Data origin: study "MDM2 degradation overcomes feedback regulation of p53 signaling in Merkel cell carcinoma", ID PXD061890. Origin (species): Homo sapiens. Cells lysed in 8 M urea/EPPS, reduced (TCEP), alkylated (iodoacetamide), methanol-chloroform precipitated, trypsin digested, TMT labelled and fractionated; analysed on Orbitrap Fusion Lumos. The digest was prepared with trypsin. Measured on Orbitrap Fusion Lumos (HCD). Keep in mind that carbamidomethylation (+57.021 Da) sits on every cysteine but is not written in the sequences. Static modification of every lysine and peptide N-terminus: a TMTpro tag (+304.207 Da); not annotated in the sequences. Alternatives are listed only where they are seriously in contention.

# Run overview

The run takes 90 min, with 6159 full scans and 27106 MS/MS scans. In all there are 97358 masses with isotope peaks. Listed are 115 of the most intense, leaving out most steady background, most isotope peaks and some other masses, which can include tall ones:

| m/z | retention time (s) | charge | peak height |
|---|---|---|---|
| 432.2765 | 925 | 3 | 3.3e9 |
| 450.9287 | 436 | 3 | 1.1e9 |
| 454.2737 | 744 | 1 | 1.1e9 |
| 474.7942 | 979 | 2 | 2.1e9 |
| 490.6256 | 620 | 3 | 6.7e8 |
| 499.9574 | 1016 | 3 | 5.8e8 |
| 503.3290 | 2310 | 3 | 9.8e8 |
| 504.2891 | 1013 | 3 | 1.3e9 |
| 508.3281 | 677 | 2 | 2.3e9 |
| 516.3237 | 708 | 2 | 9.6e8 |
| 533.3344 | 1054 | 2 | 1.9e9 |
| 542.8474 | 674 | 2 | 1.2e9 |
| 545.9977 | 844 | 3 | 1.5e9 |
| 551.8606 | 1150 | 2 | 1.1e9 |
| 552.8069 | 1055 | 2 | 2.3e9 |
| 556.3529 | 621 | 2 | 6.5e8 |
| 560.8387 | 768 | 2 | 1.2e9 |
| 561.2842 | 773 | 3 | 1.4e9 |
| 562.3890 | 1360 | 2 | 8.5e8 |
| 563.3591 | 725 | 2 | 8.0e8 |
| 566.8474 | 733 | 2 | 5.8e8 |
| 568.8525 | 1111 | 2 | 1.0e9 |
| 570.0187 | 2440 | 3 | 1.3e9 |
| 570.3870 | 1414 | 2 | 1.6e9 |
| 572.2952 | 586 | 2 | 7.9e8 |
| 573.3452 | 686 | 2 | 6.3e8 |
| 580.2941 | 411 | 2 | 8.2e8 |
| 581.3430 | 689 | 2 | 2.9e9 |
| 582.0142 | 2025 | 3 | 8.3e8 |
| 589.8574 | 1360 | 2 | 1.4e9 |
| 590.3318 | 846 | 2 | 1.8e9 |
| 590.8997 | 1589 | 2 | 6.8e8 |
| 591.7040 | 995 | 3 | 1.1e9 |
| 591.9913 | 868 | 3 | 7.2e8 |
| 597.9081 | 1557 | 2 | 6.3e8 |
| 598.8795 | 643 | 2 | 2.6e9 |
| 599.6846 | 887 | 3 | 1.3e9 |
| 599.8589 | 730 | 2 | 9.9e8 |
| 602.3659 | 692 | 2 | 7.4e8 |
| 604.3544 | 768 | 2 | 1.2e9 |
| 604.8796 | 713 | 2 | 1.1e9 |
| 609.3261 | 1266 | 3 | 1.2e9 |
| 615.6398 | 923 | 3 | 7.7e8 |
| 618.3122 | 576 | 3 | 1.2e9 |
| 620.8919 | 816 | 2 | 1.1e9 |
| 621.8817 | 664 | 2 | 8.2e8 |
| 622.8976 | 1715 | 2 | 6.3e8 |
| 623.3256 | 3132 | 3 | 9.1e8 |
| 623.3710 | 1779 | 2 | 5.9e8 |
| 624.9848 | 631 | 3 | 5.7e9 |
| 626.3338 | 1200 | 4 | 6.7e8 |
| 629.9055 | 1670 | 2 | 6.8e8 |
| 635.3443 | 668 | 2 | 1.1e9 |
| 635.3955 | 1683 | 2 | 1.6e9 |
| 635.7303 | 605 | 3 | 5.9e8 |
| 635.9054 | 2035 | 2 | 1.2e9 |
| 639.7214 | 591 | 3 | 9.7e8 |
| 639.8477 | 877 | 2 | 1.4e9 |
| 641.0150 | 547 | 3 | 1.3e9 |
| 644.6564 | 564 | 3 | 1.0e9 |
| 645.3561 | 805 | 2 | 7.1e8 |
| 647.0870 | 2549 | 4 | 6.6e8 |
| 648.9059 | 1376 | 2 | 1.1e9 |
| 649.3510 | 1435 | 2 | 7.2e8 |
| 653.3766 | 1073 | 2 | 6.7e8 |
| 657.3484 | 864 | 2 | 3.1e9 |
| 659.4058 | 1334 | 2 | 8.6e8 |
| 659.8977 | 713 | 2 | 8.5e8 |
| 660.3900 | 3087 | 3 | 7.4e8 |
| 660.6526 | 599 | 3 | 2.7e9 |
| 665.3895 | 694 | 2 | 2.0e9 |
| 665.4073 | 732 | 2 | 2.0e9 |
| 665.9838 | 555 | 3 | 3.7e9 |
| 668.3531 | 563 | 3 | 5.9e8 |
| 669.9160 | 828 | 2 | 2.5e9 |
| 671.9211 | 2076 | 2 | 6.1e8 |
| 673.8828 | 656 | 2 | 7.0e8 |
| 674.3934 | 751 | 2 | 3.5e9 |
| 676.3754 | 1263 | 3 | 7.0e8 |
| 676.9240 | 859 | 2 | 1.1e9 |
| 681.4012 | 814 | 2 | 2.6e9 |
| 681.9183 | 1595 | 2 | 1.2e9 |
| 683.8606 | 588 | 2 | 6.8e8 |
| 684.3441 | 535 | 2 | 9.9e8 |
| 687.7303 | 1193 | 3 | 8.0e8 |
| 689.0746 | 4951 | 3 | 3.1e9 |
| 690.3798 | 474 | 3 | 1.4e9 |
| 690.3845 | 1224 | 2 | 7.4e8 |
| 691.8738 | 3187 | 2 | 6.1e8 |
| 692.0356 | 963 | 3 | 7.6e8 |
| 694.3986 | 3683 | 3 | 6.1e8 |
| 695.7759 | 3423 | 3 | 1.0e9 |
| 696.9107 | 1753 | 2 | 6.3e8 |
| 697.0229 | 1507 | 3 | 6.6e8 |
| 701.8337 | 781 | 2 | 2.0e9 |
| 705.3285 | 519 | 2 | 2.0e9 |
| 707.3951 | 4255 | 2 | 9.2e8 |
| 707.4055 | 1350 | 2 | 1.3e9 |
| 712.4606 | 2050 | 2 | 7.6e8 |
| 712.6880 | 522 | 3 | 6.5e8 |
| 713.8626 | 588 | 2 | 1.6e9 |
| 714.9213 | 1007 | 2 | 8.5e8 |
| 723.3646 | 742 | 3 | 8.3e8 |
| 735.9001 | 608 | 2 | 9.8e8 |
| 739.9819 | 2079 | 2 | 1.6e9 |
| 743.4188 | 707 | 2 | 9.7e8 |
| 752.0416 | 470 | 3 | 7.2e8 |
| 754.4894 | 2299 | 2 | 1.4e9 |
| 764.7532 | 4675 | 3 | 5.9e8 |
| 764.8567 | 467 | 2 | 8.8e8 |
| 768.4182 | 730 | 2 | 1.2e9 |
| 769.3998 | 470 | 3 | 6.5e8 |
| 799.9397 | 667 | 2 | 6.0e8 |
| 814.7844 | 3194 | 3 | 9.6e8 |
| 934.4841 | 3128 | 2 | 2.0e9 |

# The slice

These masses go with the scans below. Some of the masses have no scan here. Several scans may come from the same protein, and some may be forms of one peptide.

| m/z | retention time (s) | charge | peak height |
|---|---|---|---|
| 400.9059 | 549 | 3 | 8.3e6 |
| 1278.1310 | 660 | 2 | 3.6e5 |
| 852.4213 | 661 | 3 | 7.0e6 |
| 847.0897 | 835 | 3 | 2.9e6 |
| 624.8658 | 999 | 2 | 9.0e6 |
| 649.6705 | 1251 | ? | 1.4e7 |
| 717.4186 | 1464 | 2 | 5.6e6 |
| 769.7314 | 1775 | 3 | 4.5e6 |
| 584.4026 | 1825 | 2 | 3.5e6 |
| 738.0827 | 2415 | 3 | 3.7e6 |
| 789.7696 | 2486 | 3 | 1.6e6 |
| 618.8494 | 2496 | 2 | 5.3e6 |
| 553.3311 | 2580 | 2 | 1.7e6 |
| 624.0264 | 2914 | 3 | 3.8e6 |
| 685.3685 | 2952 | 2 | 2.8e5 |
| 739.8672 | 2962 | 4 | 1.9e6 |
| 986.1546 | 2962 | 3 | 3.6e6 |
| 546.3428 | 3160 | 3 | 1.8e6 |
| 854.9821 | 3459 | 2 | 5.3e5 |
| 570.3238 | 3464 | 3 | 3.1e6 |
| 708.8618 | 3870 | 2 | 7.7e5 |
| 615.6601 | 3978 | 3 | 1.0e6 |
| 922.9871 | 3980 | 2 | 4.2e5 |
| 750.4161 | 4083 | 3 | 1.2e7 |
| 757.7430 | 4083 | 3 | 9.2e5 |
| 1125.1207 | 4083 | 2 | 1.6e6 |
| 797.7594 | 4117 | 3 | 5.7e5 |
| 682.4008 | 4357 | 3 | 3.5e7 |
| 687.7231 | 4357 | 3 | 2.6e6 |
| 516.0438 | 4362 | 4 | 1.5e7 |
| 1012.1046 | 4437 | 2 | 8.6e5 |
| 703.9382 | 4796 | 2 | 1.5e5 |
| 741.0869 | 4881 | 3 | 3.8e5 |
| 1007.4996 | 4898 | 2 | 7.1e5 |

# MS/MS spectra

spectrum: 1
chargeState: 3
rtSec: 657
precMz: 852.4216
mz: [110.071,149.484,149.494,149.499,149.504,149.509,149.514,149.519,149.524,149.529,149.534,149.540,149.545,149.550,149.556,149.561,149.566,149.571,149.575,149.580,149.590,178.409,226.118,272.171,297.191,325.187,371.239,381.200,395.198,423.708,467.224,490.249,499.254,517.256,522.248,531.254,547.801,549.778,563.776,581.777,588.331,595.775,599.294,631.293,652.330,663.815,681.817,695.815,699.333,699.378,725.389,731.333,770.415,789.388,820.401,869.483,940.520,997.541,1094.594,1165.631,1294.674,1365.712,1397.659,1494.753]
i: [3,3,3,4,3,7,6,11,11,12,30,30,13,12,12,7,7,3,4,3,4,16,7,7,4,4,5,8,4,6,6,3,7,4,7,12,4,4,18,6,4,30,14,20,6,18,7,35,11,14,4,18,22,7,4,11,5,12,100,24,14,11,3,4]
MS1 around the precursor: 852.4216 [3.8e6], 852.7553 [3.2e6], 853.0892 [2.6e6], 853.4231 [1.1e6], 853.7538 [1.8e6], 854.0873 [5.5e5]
Labelled peaks: imm(H) = 110.071; int APG = 226.118; y2 = 272.171; int PGAV = 325.187; y3 = 371.239; b4 2+ = 395.198; b5 2+ = 423.708; b6 2+ = 467.224; b7-H2O 2+ = 522.248; b7 2+ = 531.254; y12 2+ = 547.801; b3-CH4SO = 588.331; b8 2+ = 595.775; b9 2+ = 631.293; b3 = 652.330; b10 2+ = 695.815; y7 = 699.378; b4-CH4SO = 725.389; b11 2+ = 731.333; y8 = 770.415; b4 = 789.388; y9 = 869.483; y10 = 940.520; y11 = 997.541; y12 = 1094.594; y13 = 1165.631; y14 = 1294.674; y15 = 1365.712; b11-CH4SO = 1397.659; y16 = 1494.753
Sequences that fit:
- EM(+15.99)AHGSQEAEAPGAVAGAAEVPR | 0.99

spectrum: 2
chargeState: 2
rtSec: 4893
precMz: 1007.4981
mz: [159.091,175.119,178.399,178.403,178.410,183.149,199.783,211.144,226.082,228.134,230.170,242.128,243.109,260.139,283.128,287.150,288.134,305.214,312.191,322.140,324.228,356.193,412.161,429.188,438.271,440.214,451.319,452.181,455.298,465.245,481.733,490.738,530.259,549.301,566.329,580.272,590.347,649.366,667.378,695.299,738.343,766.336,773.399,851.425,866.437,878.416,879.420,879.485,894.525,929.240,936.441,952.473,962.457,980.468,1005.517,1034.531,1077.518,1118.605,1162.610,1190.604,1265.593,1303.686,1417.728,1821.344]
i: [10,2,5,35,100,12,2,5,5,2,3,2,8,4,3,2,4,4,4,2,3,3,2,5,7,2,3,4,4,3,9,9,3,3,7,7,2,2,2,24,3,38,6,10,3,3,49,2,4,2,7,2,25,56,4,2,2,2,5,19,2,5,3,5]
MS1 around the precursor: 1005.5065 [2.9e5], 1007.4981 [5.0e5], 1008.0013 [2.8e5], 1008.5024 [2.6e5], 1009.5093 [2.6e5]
Labelled peaks: imm(W) = 159.091; int PL-CO = 183.149; int PL = 211.144; int LN = 228.134; int NQ = 243.109; int WT-CO = 260.139; y2 = 283.128; int WT = 288.134; whole tag = 305.214; int ITP = 312.191; int PLL = 324.228; int LNQ = 356.193; int NQW = 429.188; int PLLN = 438.271; b1 = 465.245; int PLLNQ = 566.329; b2 = 580.272; b3 = 695.299; a4 = 738.343; b4 = 766.336; a5 = 851.425; b5 = 879.420; a6 = 952.473; b6-H2O = 962.457; b6 = 980.468; y8 = 1034.531; b7 = 1077.518; a8 = 1162.610; b8 = 1190.604; b9 = 1303.686; b10 = 1417.728
Sequences that fit:
- CDDAITPLLNQWTY | 0.99

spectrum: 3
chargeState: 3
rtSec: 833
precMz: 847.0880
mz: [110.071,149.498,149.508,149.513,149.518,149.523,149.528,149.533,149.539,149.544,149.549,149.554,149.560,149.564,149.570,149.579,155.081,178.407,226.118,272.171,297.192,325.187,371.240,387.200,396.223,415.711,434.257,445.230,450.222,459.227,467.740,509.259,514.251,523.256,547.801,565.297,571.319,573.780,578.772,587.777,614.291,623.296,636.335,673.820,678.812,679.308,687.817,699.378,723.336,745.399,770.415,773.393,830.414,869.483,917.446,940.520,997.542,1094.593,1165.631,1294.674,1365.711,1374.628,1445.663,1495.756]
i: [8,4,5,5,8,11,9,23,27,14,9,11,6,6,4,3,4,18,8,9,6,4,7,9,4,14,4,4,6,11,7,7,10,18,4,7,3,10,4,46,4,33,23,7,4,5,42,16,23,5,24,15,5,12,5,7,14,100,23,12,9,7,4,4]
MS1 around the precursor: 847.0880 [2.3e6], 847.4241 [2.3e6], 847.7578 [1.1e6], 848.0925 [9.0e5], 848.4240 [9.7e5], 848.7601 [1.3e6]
Against scan 1, this peptide measures about 16.00 Da lighter. Shared peaks include that scan's y9, y10, y11, y12, y12 2+, y13, y14 and y15. Moved by the same mass, divided by the ion's charge: scan 1's b3 to 636.335, b4 to 773.393, b4 2+ to 387.200, b5 2+ to 415.711, b6 2+ to 459.227.
Labelled peaks: imm(H) = 110.071; int PG = 155.081; int APG = 226.118; y2 = 272.171; int PGAV = 325.187; y3 = 371.240; b4 2+ = 387.200; int PGAVA = 396.223; b5 2+ = 415.711; b1 = 434.257; b6-H2O 2+ = 450.222; b6 2+ = 459.227; b7-H2O 2+ = 514.251; b7 2+ = 523.256; y12 2+ = 547.801; b2 = 565.297; y5 = 571.319; b8-H2O 2+ = 578.772; b8 2+ = 587.777; b9-H2O 2+ = 614.291; b9 2+ = 623.296; b3 = 636.335; b10-H2O 2+ = 678.812; b10-NH3 2+ = 679.308; b10 2+ = 687.817; y7 = 699.378; b11 2+ = 723.336; a4 = 745.399; y8 = 770.415; b4 = 773.393; b5 = 830.414; y9 = 869.483; b6 = 917.446; y10 = 940.520; y11 = 997.542; y12 = 1094.593; y13 = 1165.631; y14 = 1294.674; y15 = 1365.711; b10 = 1374.628; b11 = 1445.663
Sequences that fit:
- EMAHGSQEAEAPGAVAGAAEVPR | 0.99

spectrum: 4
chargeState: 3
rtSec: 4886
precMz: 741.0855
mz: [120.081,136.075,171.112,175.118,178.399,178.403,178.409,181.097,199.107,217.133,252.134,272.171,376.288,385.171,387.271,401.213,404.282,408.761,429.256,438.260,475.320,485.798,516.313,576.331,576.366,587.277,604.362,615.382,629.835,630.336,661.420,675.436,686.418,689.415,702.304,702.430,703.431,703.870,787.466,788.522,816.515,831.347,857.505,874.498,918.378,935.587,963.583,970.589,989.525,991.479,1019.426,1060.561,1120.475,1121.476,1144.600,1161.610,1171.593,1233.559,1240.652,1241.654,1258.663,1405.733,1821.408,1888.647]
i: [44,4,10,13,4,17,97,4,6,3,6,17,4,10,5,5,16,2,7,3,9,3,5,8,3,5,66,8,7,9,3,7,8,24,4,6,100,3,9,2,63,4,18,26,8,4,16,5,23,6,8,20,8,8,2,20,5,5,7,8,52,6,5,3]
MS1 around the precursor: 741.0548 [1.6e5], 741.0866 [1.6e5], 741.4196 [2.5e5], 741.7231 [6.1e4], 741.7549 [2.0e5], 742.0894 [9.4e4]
Labelled peaks: imm(F) = 120.081; int AV = 171.112; y1 = 175.118; int PT-H2O = 181.097; int PT = 199.107; a1 = 376.288; int PTAD = 385.171; y3 = 387.271; b1 = 404.282; b2 = 475.320; y4 = 516.313; a3 = 576.366; b3 = 604.362; y5 = 615.382; y12 2+ = 629.835; y12 2+ iso1 = 630.336; a4 = 675.436; y6 = 686.418; b4 = 703.431; y7 = 787.466; a5 = 788.522; b5 = 816.515; y8 = 874.498; a6 = 935.587; b6 = 963.583; y9 = 989.525; y10 = 1060.561; y11 = 1161.610; y12-H2O = 1240.652; y12-H2O iso1 = 1241.654; y12 = 1258.663; y13 = 1405.733
Sequences that fit:
- VAEVIFPTADSTAVELVR | 0.99

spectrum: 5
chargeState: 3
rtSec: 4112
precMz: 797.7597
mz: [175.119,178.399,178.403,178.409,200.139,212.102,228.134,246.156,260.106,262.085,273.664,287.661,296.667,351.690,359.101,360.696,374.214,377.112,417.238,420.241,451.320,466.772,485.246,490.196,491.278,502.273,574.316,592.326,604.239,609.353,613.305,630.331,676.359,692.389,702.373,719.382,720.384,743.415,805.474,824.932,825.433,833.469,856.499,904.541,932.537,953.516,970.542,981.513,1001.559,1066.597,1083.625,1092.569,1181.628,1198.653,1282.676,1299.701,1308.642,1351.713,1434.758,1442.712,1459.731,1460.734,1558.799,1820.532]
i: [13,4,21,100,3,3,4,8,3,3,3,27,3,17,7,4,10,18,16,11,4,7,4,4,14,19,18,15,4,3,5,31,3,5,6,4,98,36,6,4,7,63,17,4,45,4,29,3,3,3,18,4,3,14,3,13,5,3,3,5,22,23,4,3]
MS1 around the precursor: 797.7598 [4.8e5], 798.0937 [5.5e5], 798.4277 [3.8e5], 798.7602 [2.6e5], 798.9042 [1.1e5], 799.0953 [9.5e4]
Labelled peaks: y1 = 175.119; int LN-CO = 200.139; int LN = 228.134; y2 = 246.156; int VC = 260.106; int CT = 262.085; int CTD-H2O = 359.101; y3 = 374.214; int CTD = 377.112; b1 = 420.241; y4-NH3 = 485.246; int CTDL = 490.196; b2 = 491.278; y4 = 502.273; b3-H2O = 574.316; b3 = 592.326; y5-NH3 = 613.305; y5 = 630.331; a4 = 692.389; b4-H2O = 702.373; b4 = 720.384; y6 = 743.415; a5 = 805.474; b5 = 833.469; y7 = 856.499; a6 = 904.541; b6 = 932.537; y8-NH3 = 953.516; y8 = 970.542; y9-NH3 = 1066.597; y9 = 1083.625; b7 = 1092.569; y10-NH3 = 1181.628; y10 = 1198.653; y11-NH3 = 1282.676; y11 = 1299.701; b9 = 1308.642; y12-NH3 = 1442.712; y12 = 1459.731; y12 iso1 = 1460.734; y13 = 1558.799
Sequences that fit:
- DATQLVCTDLNLLQQQAR | 0.99

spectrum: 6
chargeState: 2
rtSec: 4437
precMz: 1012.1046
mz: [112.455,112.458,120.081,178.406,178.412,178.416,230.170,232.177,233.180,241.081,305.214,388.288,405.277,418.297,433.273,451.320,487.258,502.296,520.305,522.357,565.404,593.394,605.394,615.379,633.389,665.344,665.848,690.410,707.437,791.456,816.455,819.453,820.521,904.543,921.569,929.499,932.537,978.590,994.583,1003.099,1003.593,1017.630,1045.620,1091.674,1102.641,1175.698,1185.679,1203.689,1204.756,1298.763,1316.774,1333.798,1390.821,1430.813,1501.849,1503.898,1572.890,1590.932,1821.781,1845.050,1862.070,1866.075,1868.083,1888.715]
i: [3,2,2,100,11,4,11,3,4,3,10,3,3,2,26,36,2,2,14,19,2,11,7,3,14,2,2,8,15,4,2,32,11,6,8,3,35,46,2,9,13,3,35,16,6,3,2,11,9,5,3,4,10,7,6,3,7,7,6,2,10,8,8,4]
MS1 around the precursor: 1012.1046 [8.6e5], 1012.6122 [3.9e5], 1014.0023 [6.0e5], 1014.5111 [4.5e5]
Labelled peaks: whole tag = 305.214; a1 = 405.277; b1 = 433.273; y1 = 451.320; b2-H2O = 502.296; b2 = 520.305; y2 = 522.357; y3 = 593.394; a3 = 605.394; b3-H2O = 615.379; b3 = 633.389; b4 = 690.410; y4 = 707.437; a5 = 791.456; b5 = 819.453; y5 = 820.521; y6-NH3 = 904.543; y6 = 921.569; b6 = 932.537; y7 = 978.590; prec-H2O 2+ = 1003.099; prec-NH3 2+ = 1003.593; a7 = 1017.630; b7 = 1045.620; y8 = 1091.674; b8 = 1102.641; a9 = 1175.698; b9-H2O = 1185.679; b9 = 1203.689; y9 = 1204.756; b10-H2O = 1298.763; b10 = 1316.774; y10 = 1333.798; y11 = 1390.821; b11 = 1430.813; b12 = 1501.849; y12 = 1503.898; b13 = 1572.890; y13 = 1590.932
Sequences that fit:
- QSLGELIGTLNAAK | 0.99

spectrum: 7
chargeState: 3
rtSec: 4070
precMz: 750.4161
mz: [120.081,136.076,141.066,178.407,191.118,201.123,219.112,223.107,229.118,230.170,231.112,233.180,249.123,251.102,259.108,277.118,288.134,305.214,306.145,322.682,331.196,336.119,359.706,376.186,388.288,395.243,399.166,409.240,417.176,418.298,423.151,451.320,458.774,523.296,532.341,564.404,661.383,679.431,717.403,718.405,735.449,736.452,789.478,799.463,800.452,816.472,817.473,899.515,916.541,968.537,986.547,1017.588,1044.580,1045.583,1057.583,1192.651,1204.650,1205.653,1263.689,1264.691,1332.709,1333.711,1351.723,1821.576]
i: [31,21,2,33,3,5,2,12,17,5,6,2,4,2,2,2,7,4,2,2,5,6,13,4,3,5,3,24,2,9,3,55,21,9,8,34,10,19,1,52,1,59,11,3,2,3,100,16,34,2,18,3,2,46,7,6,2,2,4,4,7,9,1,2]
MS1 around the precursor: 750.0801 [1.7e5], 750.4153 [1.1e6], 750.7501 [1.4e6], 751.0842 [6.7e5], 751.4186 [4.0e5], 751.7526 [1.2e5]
Labelled peaks: imm(F) = 120.081; imm(Y) = 136.076; int FA-CO = 191.118; int VE-CO = 201.123; int FA = 219.112; int SY-CO = 223.107; int VE = 229.118; int EF-CO = 249.123; int SY = 251.102; int EF-H2O = 259.108; int EF = 277.118; int FAS-H2O = 288.134; whole tag = 305.214; int FAS = 306.145; int YGD = 336.119; int VEF = 376.186; b1 = 418.298; int SYGD = 423.151; y1 = 451.320; b2 = 532.341; y2 = 564.404; b3 = 661.383; y3 = 679.431; b4 = 718.405; y4 = 736.452; a5 = 789.478; b5-H2O = 799.463; b5-NH3 = 800.452; b5 = 817.473; y5 = 899.515; b6 = 916.541; y6-H2O = 968.537; y6 = 986.547; a7 = 1017.588; b7 = 1045.583; y7 = 1057.583; b8 = 1192.651; y8 = 1204.650; y8 iso1 = 1205.653; b9 = 1263.689; b9 iso1 = 1264.691; b10-H2O = 1332.709; b10-H2O iso1 = 1333.711
Sequences that fit:
- LNEGVVEFASYGDLK | 0.99

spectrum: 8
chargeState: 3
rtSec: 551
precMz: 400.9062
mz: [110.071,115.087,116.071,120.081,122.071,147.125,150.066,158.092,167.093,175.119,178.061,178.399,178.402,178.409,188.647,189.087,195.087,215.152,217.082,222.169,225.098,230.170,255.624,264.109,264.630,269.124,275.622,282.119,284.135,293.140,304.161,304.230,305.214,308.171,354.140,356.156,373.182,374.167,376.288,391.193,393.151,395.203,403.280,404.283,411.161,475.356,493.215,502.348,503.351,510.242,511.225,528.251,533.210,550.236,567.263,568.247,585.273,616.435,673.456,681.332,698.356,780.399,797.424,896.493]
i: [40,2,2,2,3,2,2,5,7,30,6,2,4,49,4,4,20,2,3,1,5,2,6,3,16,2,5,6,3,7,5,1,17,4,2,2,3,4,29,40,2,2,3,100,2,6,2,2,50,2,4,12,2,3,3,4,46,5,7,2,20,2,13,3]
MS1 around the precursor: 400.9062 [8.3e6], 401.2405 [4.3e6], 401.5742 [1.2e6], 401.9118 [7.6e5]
Labelled peaks: imm(H) = 110.071; y1-NH3 = 158.092; int GH-CO = 167.093; y1 = 175.119; int SE-CO = 189.087; int GH = 195.087; int SE = 217.082; int HS = 225.098; y4-H2O 2+ = 255.624; int GHS-H2O = 264.109; y4 2+ = 264.630; int GHS = 282.119; y5-H2O 2+ = 284.135; y5 2+ = 293.140; y2 = 304.161; whole tag = 305.214; int LGH = 308.171; int HSE = 354.140; y3-H2O = 373.182; y3-NH3 = 374.167; a1 = 376.288; y3 = 391.193; int LGHS = 395.203; b1 = 404.283; int GHSE = 411.161; a2 = 475.356; b2 = 503.351; y4-H2O = 510.242; y4-NH3 = 511.225; y4 = 528.251; y5-H2O = 567.263; y5-NH3 = 568.247; y5 = 585.273; b3 = 616.435; b4 = 673.456; y6-NH3 = 681.332; y6 = 698.356; y7-NH3 = 780.399; y7 = 797.424
Sequences that fit:
- VVLGHSER | 0.99

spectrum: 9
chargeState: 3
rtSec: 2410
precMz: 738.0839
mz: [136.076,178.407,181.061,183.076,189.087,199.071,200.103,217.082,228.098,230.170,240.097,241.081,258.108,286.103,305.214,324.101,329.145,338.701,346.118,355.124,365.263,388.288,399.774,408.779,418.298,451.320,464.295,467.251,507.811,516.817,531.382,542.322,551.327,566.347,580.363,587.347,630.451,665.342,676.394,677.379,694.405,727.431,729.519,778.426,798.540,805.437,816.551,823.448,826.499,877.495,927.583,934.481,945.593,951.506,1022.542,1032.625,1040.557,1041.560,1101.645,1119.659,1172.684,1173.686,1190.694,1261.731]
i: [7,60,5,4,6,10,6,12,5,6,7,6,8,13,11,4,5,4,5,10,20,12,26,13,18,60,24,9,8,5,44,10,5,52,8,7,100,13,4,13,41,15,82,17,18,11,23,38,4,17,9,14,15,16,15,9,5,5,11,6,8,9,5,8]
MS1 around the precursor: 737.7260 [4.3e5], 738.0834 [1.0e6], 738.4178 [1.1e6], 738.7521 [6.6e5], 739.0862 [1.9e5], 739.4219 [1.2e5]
Labelled peaks: int SE-CO = 189.087; int SE-H2O = 199.071; int AQ = 200.103; int SE = 217.082; int QE-H2O = 240.097; int QE = 258.108; whole tag = 305.214; int AQE = 329.145; y3-H2O 2+ = 338.701; b1 = 418.298; y1 = 451.320; y5-H2O 2+ = 467.251; b2 = 531.382; y2 = 566.347; b3 = 630.451; y3-H2O = 676.394; y3-NH3 = 677.379; y3 = 694.405; b4 = 729.519; b5-H2O = 798.540; y4-H2O = 805.437; b5 = 816.551; y4 = 823.448; b6-H2O = 927.583; y5-NH3 = 934.481; b6 = 945.593; y5 = 951.506; y6 = 1022.542; b7 = 1032.625; b8-H2O = 1101.645; b8 = 1119.659; b9-H2O = 1172.684; b9-H2O iso1 = 1173.686; b9 = 1190.694; b10 = 1261.731
Sequences that fit:
- LLVVSESSAAQEQDK | 0.99
Probably mixed in: SSGEIVYCGQVFEK, 3+, precursor 737.73. Ions: y2 = 580.363; b4 = 665.342; y3 = 727.431; b5 = 778.426; y4 = 826.499; b6 = 877.495; b7 = 1040.557

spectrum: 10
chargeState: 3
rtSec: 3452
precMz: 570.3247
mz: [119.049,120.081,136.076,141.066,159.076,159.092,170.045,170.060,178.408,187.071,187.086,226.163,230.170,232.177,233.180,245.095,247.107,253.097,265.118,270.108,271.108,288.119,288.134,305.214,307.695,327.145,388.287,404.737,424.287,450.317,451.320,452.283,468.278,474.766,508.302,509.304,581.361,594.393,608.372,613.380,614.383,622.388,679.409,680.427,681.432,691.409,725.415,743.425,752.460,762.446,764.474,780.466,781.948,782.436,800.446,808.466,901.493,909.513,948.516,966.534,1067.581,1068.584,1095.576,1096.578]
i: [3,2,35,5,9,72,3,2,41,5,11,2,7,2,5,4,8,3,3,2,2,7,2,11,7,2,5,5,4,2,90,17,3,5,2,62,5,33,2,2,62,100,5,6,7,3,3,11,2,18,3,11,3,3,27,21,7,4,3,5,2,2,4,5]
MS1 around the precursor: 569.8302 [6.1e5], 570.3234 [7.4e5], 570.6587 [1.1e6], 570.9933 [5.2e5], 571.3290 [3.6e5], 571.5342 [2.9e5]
Labelled peaks: imm(F) = 120.081; imm(Y) = 136.076; int TG-H2O = 141.066; int TG = 159.076; imm(W) = 159.092; int GE = 187.071; y1 2+ = 226.163; int TGE-H2O = 270.108; int TGE = 288.119; int WT = 288.134; whole tag = 305.214; y2 2+ = 307.695; a1 = 424.287; y1 = 451.320; b1 = 452.283; b2 = 509.304; a3 = 594.393; y2 = 614.383; b3 = 622.388; y3-H2O = 725.415; y3 = 743.425; a4 = 780.466; y4-H2O = 782.436; y4 = 800.446; b4 = 808.466; y5 = 901.493; b5 = 909.513; b6-H2O = 948.516; b6 = 966.534; a7 = 1067.581; a7 iso1 = 1068.584; b7 = 1095.576; b7 iso1 = 1096.578
Sequences that fit:
- FGIWTGEYK | 0.99

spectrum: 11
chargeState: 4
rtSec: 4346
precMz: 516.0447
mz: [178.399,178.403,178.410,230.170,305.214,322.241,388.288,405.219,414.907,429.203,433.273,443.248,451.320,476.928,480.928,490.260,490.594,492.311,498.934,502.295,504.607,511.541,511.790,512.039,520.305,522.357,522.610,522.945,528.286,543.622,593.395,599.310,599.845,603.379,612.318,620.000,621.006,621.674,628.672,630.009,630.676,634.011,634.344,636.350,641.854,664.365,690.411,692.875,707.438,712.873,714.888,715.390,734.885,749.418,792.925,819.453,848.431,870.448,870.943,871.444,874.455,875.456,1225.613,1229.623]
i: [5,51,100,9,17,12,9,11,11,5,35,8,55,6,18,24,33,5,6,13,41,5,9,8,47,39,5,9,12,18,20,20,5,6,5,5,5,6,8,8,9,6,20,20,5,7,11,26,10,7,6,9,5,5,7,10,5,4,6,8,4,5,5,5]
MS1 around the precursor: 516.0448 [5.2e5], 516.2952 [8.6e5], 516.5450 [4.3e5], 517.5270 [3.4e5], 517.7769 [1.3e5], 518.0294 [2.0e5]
Against scan 6, the neutral mass is about 37.96 Da heavier. Shared peaks include scan 6's b1, b2, b4, y1, y2, y3 and y4.
Labelled peaks: whole tag = 305.214; b1 = 433.273; y1 = 451.320; a2 = 492.311; b2-H2O = 502.295; prec-H2O 4+ = 511.541; prec-NH3 4+ = 511.790; prec-NH3 4+ iso1 = 512.039; b2 = 520.305; y2 = 522.357; y3 = 593.395; b4 = 690.411; y4 = 707.438; y11 2+ = 714.888; y11 2+ iso1 = 715.390
Sequences that fit:
- QSLGELIGTLNAAK, carrying a calcium ion in place of two protons (+37.947 Da) at an undetermined site | 0.90

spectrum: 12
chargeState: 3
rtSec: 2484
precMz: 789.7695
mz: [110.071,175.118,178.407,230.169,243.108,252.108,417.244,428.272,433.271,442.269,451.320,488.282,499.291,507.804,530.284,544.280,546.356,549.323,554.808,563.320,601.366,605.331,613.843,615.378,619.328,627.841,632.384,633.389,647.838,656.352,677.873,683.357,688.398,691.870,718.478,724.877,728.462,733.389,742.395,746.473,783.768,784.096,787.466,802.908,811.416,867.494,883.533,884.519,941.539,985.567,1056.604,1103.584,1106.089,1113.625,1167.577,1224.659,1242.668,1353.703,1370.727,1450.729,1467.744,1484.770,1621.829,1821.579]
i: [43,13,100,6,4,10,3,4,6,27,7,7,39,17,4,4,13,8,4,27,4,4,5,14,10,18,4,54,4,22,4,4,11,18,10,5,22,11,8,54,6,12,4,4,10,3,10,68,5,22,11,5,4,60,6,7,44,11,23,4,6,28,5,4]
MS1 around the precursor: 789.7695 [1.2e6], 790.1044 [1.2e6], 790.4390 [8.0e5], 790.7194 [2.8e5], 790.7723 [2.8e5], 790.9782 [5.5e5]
Labelled peaks: imm(H) = 110.071; y1 = 175.118; int NQ = 243.108; int HN = 252.108; y3 = 417.244; b2 = 433.271; b6 2+ = 442.269; y4 = 488.282; b7 2+ = 499.291; b3 = 546.356; b8-NH3 2+ = 554.808; b8 2+ = 563.320; y5 = 601.366; b4-H2O = 615.378; b9-NH3 2+ = 619.328; b9 2+ = 627.841; b4 = 633.389; b10-NH3 2+ = 647.838; b10 2+ = 656.352; b11-NH3 2+ = 683.357; y6 = 688.398; b11 2+ = 691.870; a5 = 718.478; b5-H2O = 728.462; b12-H2O 2+ = 733.389; b12 2+ = 742.395; b5 = 746.473; prec-H2O 3+ = 783.768; prec-NH3 3+ = 784.096; y7 = 787.466; y15-NH3 2+ = 802.908; y15 2+ = 811.416; y8-NH3 = 867.494; b6 = 883.533; y8 = 884.519; y9 = 985.567; y10 = 1056.604; y11 = 1113.625; y12-H2O = 1224.659; y12 = 1242.668; y13-NH3 = 1353.703; y13 = 1370.727; y14-NH3 = 1467.744; y14 = 1484.770; y15 = 1621.829
Sequences that fit:
- GALSIHNQEGATPVSLALER | 0.99

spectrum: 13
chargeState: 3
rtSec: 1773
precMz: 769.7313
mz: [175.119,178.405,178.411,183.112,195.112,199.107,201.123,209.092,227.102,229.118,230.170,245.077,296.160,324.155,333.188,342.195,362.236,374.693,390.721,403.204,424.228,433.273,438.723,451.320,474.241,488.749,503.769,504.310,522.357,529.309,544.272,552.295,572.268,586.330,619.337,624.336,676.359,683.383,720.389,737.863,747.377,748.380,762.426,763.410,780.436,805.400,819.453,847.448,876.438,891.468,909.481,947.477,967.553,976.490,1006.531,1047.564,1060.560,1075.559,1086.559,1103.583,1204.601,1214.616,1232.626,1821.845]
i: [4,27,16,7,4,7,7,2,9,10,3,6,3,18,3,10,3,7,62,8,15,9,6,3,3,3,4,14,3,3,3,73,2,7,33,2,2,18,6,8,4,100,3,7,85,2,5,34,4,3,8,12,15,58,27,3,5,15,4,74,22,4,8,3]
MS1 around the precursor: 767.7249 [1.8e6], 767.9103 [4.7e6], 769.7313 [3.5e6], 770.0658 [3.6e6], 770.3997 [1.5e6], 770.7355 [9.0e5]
Labelled peaks: y1 = 175.119; int PP = 195.112; int EP-CO = 199.107; int EV-CO = 201.123; int EP-H2O = 209.092; int EP = 227.102; int EV = 229.118; int DE = 245.077; int EPP = 324.155; y3 = 333.188; y7 2+ = 342.195; b1 = 362.236; y8 2+ = 390.721; b2 = 433.273; y10 2+ = 503.769; b3 = 504.310; y5 = 529.309; y11 2+ = 552.295; y6 = 586.330; b4 = 619.337; y7 = 683.383; a5 = 720.389; b5 = 748.380; y8-H2O = 762.426; y8-NH3 = 763.410; y8 = 780.436; a6 = 819.453; b6 = 847.448; y9-H2O = 891.468; y9 = 909.481; b7 = 976.490; y10 = 1006.531; a8 = 1047.564; b8 = 1075.559; y11-NH3 = 1086.559; y11 = 1103.583; b9 = 1204.601; y12-H2O = 1214.616; y12 = 1232.626
Sequences that fit:
- GAADEVEVEPPEPPGPVASR | 0.99

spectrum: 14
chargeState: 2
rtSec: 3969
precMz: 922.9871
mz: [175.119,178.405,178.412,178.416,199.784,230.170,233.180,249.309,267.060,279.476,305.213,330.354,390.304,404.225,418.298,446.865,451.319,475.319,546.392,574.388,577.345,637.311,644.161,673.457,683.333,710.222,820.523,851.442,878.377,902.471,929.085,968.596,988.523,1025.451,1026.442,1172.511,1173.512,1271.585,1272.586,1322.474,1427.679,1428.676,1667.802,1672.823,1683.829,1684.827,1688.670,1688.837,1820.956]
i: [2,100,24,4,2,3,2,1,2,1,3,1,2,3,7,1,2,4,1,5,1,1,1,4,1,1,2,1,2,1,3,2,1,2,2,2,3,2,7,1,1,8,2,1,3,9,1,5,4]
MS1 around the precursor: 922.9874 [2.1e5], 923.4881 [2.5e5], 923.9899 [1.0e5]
Labelled peaks: y1 = 175.119; whole tag = 305.213; a1 = 390.304; y4 = 404.225; b1 = 418.298; b2 = 475.319; a3 = 546.392; b3 = 574.388; b4 = 673.457; b5 = 820.523; y8 = 878.377; y9 = 1025.451; y10 = 1172.511; y11 = 1271.585; y13 = 1427.679
Sequences that fit:
- LGVVFFNACEAASR | 0.99

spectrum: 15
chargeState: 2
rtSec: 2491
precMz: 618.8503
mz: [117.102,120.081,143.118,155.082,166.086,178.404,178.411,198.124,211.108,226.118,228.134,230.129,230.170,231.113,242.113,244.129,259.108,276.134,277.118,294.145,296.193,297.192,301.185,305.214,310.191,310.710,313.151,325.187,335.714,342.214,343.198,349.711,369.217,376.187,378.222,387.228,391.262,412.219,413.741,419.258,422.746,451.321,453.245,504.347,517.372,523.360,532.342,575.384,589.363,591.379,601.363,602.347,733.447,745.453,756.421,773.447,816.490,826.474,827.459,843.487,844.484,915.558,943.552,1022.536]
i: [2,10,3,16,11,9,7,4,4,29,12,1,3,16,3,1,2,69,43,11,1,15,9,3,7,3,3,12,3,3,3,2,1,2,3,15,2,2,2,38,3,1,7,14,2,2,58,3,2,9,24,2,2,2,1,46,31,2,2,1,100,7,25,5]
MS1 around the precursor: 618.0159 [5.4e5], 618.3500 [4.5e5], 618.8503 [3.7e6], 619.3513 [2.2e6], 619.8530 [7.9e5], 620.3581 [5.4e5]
Labelled peaks: imm(F) = 120.081; int PG = 155.082; y1 = 166.086; int PGA = 226.118; int VQ = 228.134; int SPG = 242.113; y2-H2O = 276.134; y2-NH3 = 277.118; y2 = 294.145; whole tag = 305.214; int SPGA = 313.151; int PGAV = 325.187; y3-NH3 = 376.187; a1 = 391.262; b1 = 419.258; int PGAVQ = 453.245; a2 = 504.347; b2 = 532.342; a3 = 591.379; b3-H2O = 601.363; b3-NH3 = 602.347; a5 = 745.453; b5-NH3 = 756.421; b5 = 773.447; a6 = 816.490; b6-H2O = 826.474; b6-NH3 = 827.459; b6 = 844.484; a7 = 915.558; b7 = 943.552
Sequences that fit:
- NISPGAVQF | 0.99

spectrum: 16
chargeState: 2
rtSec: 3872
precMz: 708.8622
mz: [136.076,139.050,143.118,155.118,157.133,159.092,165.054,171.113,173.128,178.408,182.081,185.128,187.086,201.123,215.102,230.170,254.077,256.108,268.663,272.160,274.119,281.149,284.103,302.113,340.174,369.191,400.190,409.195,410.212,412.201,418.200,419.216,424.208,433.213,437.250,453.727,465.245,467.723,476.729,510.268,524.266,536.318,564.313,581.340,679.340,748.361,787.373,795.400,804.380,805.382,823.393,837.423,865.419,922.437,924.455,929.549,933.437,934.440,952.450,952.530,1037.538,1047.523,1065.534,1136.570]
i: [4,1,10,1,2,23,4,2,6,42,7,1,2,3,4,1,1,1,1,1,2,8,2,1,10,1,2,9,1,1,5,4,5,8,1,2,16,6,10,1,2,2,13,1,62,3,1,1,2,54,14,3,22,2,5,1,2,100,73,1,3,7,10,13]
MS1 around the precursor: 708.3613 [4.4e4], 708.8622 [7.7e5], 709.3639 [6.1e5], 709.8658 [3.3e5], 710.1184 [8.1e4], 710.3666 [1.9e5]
Labelled peaks: imm(Y) = 136.076; int AV-CO = 143.118; int IA-CO = 157.133; imm(W) = 159.092; int AV = 171.113; int SI-CO = 173.128; y1 = 182.081; int IA = 185.128; int SI = 201.123; int VD = 215.102; int WS-H2O = 256.108; int SIA = 272.160; int WS = 274.119; y2 = 281.149; int DW = 302.113; a1 = 437.250; b1 = 465.245; a2 = 536.318; b2 = 564.313; b3 = 679.340; a4 = 837.423; b4 = 865.419; a5 = 924.455; b5-H2O = 934.440; b5 = 952.450; a6 = 1037.538; b6-H2O = 1047.523; b6 = 1065.534; b7 = 1136.570
Sequences that fit:
- CVDWSIAVY | 0.99

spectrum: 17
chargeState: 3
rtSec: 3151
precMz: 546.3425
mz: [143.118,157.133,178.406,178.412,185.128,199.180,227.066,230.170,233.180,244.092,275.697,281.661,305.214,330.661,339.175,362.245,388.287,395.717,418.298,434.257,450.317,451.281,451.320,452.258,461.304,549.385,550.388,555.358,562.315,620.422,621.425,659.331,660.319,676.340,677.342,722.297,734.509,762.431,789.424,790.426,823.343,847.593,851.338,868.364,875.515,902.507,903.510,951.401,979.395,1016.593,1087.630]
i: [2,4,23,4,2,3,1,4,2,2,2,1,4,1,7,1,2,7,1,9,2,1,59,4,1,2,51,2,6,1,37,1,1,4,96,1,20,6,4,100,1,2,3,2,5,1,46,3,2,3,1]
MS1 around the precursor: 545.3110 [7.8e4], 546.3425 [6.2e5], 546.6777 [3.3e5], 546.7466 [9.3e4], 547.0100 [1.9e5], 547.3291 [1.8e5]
Labelled peaks: int LA-CO = 157.133; int LA = 185.128; int QD = 244.092; y2 2+ = 275.697; whole tag = 305.214; b1 = 434.257; y1 = 451.320; y2 = 550.388; b2 = 562.315; y3 = 621.425; b3-H2O = 659.331; b3-NH3 = 660.319; b3 = 677.342; y4 = 734.509; a4 = 762.431; b4 = 790.426; y5 = 847.593; a5 = 875.515; b5 = 903.510; b6 = 1016.593; b7 = 1087.630
Sequences that fit:
- EQDLILAVK | 0.99

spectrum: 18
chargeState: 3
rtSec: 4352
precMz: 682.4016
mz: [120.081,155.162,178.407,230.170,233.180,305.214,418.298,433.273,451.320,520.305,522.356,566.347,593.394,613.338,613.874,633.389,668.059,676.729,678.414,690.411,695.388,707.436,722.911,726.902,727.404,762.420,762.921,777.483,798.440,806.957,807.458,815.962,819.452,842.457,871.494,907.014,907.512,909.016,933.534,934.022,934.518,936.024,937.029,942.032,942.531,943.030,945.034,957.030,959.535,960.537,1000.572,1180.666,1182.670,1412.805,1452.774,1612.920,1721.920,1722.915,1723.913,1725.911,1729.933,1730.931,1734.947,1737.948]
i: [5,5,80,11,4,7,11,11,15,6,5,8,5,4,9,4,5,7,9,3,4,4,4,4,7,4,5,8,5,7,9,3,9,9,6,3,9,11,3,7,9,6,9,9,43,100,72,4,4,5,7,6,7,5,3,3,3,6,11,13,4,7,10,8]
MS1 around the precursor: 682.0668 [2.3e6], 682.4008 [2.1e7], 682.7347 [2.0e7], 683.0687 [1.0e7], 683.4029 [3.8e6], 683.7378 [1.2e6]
Labelled peaks: no assignments
Sequences that fit: not identified

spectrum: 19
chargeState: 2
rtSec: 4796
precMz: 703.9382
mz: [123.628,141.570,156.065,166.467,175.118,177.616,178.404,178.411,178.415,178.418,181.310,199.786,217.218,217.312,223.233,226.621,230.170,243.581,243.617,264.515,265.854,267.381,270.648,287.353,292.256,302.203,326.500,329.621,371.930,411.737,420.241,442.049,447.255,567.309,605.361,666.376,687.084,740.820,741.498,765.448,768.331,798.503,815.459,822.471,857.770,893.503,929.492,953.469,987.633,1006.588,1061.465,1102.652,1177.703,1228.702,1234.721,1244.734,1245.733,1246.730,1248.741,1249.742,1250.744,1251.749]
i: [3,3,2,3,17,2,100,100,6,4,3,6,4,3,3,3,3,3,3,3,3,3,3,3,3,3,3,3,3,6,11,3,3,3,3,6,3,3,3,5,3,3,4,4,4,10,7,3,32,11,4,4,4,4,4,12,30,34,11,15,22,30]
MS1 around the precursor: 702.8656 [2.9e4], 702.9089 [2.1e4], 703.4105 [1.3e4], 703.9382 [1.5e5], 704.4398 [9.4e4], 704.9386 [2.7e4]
Labelled peaks: y1 = 175.118; b1 = 420.241; b2 = 567.309; b3 = 666.376; y7 = 741.498; b4 = 765.448; b5 = 822.471; b6 = 893.503; y9 = 987.633; b7 = 1006.588
Sequences that fit:
- DFVVGALILR | 0.99

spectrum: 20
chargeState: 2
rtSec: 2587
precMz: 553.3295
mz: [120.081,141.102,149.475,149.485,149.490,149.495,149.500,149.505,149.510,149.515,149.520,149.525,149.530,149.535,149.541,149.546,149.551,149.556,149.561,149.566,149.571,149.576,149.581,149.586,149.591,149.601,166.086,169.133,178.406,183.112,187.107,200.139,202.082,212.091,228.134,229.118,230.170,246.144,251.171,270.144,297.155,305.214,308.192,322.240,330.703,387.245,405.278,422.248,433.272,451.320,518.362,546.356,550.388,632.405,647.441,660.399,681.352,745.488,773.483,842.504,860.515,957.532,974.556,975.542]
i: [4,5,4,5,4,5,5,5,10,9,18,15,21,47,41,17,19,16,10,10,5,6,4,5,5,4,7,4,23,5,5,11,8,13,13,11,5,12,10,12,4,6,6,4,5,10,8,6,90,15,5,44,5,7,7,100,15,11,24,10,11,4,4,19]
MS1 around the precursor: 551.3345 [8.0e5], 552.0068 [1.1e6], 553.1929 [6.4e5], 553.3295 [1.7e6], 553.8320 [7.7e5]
Labelled peaks: y2-H2O = 228.134; y2-NH3 = 229.118; y2 = 246.144; whole tag = 305.214; a1 = 405.278; b1 = 433.272; a2 = 518.362; b2 = 546.356; a3 = 632.405; b3 = 660.399; a4 = 745.488; b4 = 773.483; b5-H2O = 842.504; b5 = 860.515; b6-NH3 = 957.532; b6 = 974.556
Sequences that fit:
- QINLSNI | 0.99

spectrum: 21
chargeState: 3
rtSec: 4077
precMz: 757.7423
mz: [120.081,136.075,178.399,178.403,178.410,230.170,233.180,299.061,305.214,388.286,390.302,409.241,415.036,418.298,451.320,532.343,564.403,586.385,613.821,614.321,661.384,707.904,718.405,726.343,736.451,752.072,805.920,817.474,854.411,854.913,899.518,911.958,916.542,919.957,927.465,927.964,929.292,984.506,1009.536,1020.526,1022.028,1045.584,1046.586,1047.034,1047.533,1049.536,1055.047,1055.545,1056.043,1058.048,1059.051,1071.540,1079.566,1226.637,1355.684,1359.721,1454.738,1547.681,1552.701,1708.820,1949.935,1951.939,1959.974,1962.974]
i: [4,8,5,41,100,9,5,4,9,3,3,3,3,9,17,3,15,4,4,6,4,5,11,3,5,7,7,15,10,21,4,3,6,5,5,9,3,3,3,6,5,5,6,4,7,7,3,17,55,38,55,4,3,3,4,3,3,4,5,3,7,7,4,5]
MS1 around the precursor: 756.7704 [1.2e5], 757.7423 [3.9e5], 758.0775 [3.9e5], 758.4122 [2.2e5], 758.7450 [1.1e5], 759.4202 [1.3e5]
Labelled peaks: no assignments
Sequences that fit: unassigned

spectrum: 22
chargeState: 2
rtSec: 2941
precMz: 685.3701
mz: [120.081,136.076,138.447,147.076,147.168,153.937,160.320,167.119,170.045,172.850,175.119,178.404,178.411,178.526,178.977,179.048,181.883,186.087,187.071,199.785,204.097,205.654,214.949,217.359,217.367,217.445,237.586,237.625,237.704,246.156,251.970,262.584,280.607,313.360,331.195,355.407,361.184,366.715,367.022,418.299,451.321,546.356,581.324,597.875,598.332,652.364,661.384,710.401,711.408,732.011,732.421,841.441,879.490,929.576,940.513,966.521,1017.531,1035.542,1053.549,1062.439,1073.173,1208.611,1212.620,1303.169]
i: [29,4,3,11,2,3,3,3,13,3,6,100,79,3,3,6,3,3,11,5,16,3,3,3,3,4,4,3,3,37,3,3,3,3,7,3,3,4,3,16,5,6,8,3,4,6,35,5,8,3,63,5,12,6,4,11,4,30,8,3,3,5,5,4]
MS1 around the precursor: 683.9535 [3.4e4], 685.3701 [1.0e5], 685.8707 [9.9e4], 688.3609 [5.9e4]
Labelled peaks: imm(F) = 120.081; y1 = 147.076; y2-H2O = 186.087; y2-NH3 = 187.071; y2 = 204.097; b1 = 418.299; b2 = 546.356; b3 = 661.384; b4 = 732.421; b5 = 879.490; b6 = 966.521; b7-H2O = 1035.542; b7 = 1053.549
Sequences that fit:
- LQDAFSSIGQ | 0.99

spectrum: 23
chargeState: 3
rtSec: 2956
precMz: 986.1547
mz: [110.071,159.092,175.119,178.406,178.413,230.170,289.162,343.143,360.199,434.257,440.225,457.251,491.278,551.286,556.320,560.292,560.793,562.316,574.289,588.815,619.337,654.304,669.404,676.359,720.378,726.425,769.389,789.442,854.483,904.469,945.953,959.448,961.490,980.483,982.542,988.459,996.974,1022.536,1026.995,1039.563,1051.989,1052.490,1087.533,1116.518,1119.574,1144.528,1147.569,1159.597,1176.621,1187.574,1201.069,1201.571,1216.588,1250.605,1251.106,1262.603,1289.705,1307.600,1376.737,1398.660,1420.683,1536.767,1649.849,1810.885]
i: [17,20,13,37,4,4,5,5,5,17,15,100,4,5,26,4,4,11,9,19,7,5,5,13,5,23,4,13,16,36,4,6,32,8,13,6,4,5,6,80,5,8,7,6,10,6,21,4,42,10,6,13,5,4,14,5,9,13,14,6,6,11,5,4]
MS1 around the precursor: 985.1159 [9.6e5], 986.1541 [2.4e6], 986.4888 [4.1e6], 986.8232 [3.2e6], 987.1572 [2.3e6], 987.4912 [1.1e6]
Labelled peaks: imm(H) = 110.071; imm(W) = 159.092; y1 = 175.119; y2 = 289.162; y3 = 360.199; b1 = 434.257; y4-NH3 = 440.225; y4 = 457.251; b2 = 491.278; y5 = 556.320; b3 = 562.316; y11 2+ = 588.815; b4 = 619.337; y6 = 669.404; b5 = 676.359; y7 = 726.425; b6 = 789.442; y8 = 854.483; b7 = 904.469; b15 2+ = 959.448; b8 = 961.490; prec-NH3 3+ = 980.483; y9 = 982.542; y10-NH3 = 1022.536; y18 2+ = 1026.995; y10 = 1039.563; b17 2+ = 1051.989; b17 2+ iso1 = 1052.490; a9 = 1119.574; b19 2+ = 1144.528; b9 = 1147.569; y11-NH3 = 1159.597; y11 = 1176.621; b20 2+ = 1201.069; b20 2+ iso1 = 1201.571; b21 2+ = 1250.605; y12 = 1289.705; b10 = 1307.600; y13 = 1376.737; b11 = 1420.683; y14 = 1536.767; y15 = 1649.849
Sequences that fit:
- EGAGGLDGWCLCSLHGQQGIVPANR | 0.99

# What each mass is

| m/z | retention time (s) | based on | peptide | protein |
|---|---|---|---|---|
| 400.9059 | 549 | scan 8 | VVLGHSER | TPI1 |
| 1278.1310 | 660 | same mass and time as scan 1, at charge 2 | EM(+15.99)AHGSQEAEAPGAVAGAAEVPR | NUDCD3 |
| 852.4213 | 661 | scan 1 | EM(+15.99)AHGSQEAEAPGAVAGAAEVPR | NUDCD3 |
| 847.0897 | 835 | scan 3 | EMAHGSQEAEAPGAVAGAAEVPR | NUDCD3 |
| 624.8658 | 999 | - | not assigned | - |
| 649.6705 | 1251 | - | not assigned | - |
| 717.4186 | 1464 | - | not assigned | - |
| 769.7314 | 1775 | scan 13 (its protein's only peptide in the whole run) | GAADEVEVEPPEPPGPVASR | NFATC2IP (rests on one peptide) |
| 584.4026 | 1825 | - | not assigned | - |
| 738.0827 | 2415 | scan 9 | LLVVSESSAAQEQDK | AKAP13 |
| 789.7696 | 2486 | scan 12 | GALSIHNQEGATPVSLALER | AKAP13 |
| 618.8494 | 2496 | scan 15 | NISPGAVQF | NUDCD3 |
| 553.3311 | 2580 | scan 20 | QINLSNI | SND1 |
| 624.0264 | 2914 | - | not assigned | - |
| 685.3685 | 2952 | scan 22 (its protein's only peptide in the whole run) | LQDAFSSIGQ | DNM2 (rests on one peptide) |
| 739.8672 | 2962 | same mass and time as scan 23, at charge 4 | EGAGGLDGWCLCSLHGQQGIVPANR | EFS |
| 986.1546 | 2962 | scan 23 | EGAGGLDGWCLCSLHGQQGIVPANR | EFS |
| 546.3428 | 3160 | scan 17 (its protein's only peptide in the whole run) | EQDLILAVK | CASKIN2 (rests on one peptide) |
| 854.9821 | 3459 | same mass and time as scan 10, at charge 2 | FGIWTGEYK | ZCCHC3 |
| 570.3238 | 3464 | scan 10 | FGIWTGEYK | ZCCHC3 |
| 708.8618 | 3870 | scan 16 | CVDWSIAVY | SND1 |
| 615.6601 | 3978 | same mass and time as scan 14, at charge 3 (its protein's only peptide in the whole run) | LGVVFFNACEAASR | MAP1S (rests on one peptide) |
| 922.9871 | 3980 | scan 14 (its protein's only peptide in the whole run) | LGVVFFNACEAASR | MAP1S (rests on one peptide) |
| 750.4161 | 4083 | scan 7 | LNEGVVEFASYGDLK | SRSF5 |
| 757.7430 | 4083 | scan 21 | not assigned | - |
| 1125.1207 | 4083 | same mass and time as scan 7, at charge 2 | LNEGVVEFASYGDLK | SRSF5 |
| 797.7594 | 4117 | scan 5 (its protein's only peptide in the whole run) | DATQLVCTDLNLLQQQAR | EPG5 (rests on one peptide) |
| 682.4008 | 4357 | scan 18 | not assigned | - |
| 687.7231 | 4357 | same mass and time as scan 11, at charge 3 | QSLGELIGTLNAAK + a calcium ion in place of two protons (+37.947 Da) (site open) | TPI1 |
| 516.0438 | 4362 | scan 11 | QSLGELIGTLNAAK with a calcium ion in place of two protons (+37.947 Da); the site is not settled | TPI1 |
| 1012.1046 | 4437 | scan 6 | QSLGELIGTLNAAK | TPI1 |
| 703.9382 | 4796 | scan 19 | DFVVGALILR | ZCCHC3 |
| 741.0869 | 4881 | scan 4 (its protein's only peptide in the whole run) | VAEVIFPTADSTAVELVR | RIMBP2 (rests on one peptide) |
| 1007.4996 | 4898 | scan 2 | CDDAITPLLNQWTY | VPS45 |

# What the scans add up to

- Scans 1, 3 and 15: 2 peptides of NudC domain-containing protein 3 (NUDCD3, Q8IVD9). These scans cover residues 141-163 and 353-361 of its 361 residues.
- Scans 6, 8 and 11: 2 peptides of Triosephosphate isomerase (TPI1, P60174). These scans cover residues 20-33 and 92-99 of its 249 residues.
- Scans 9 and 12: 2 peptides of A-kinase anchor protein 13 (AKAP13, Q12802). These scans cover residues 191-210 and 914-928 of its 2813 residues.
- Scans 10 and 19: 2 peptides of Zinc finger CCHC domain-containing protein 3 (ZCCHC3, Q9NUD5). These scans cover residues 182-191 and 290-298 of its 403 residues.
- Scans 16 and 20: 2 peptides of Staphylococcal nuclease domain-containing protein 1 (SND1, Q7KZF4). These scans cover residues 48-54 and 296-304 of its 910 residues.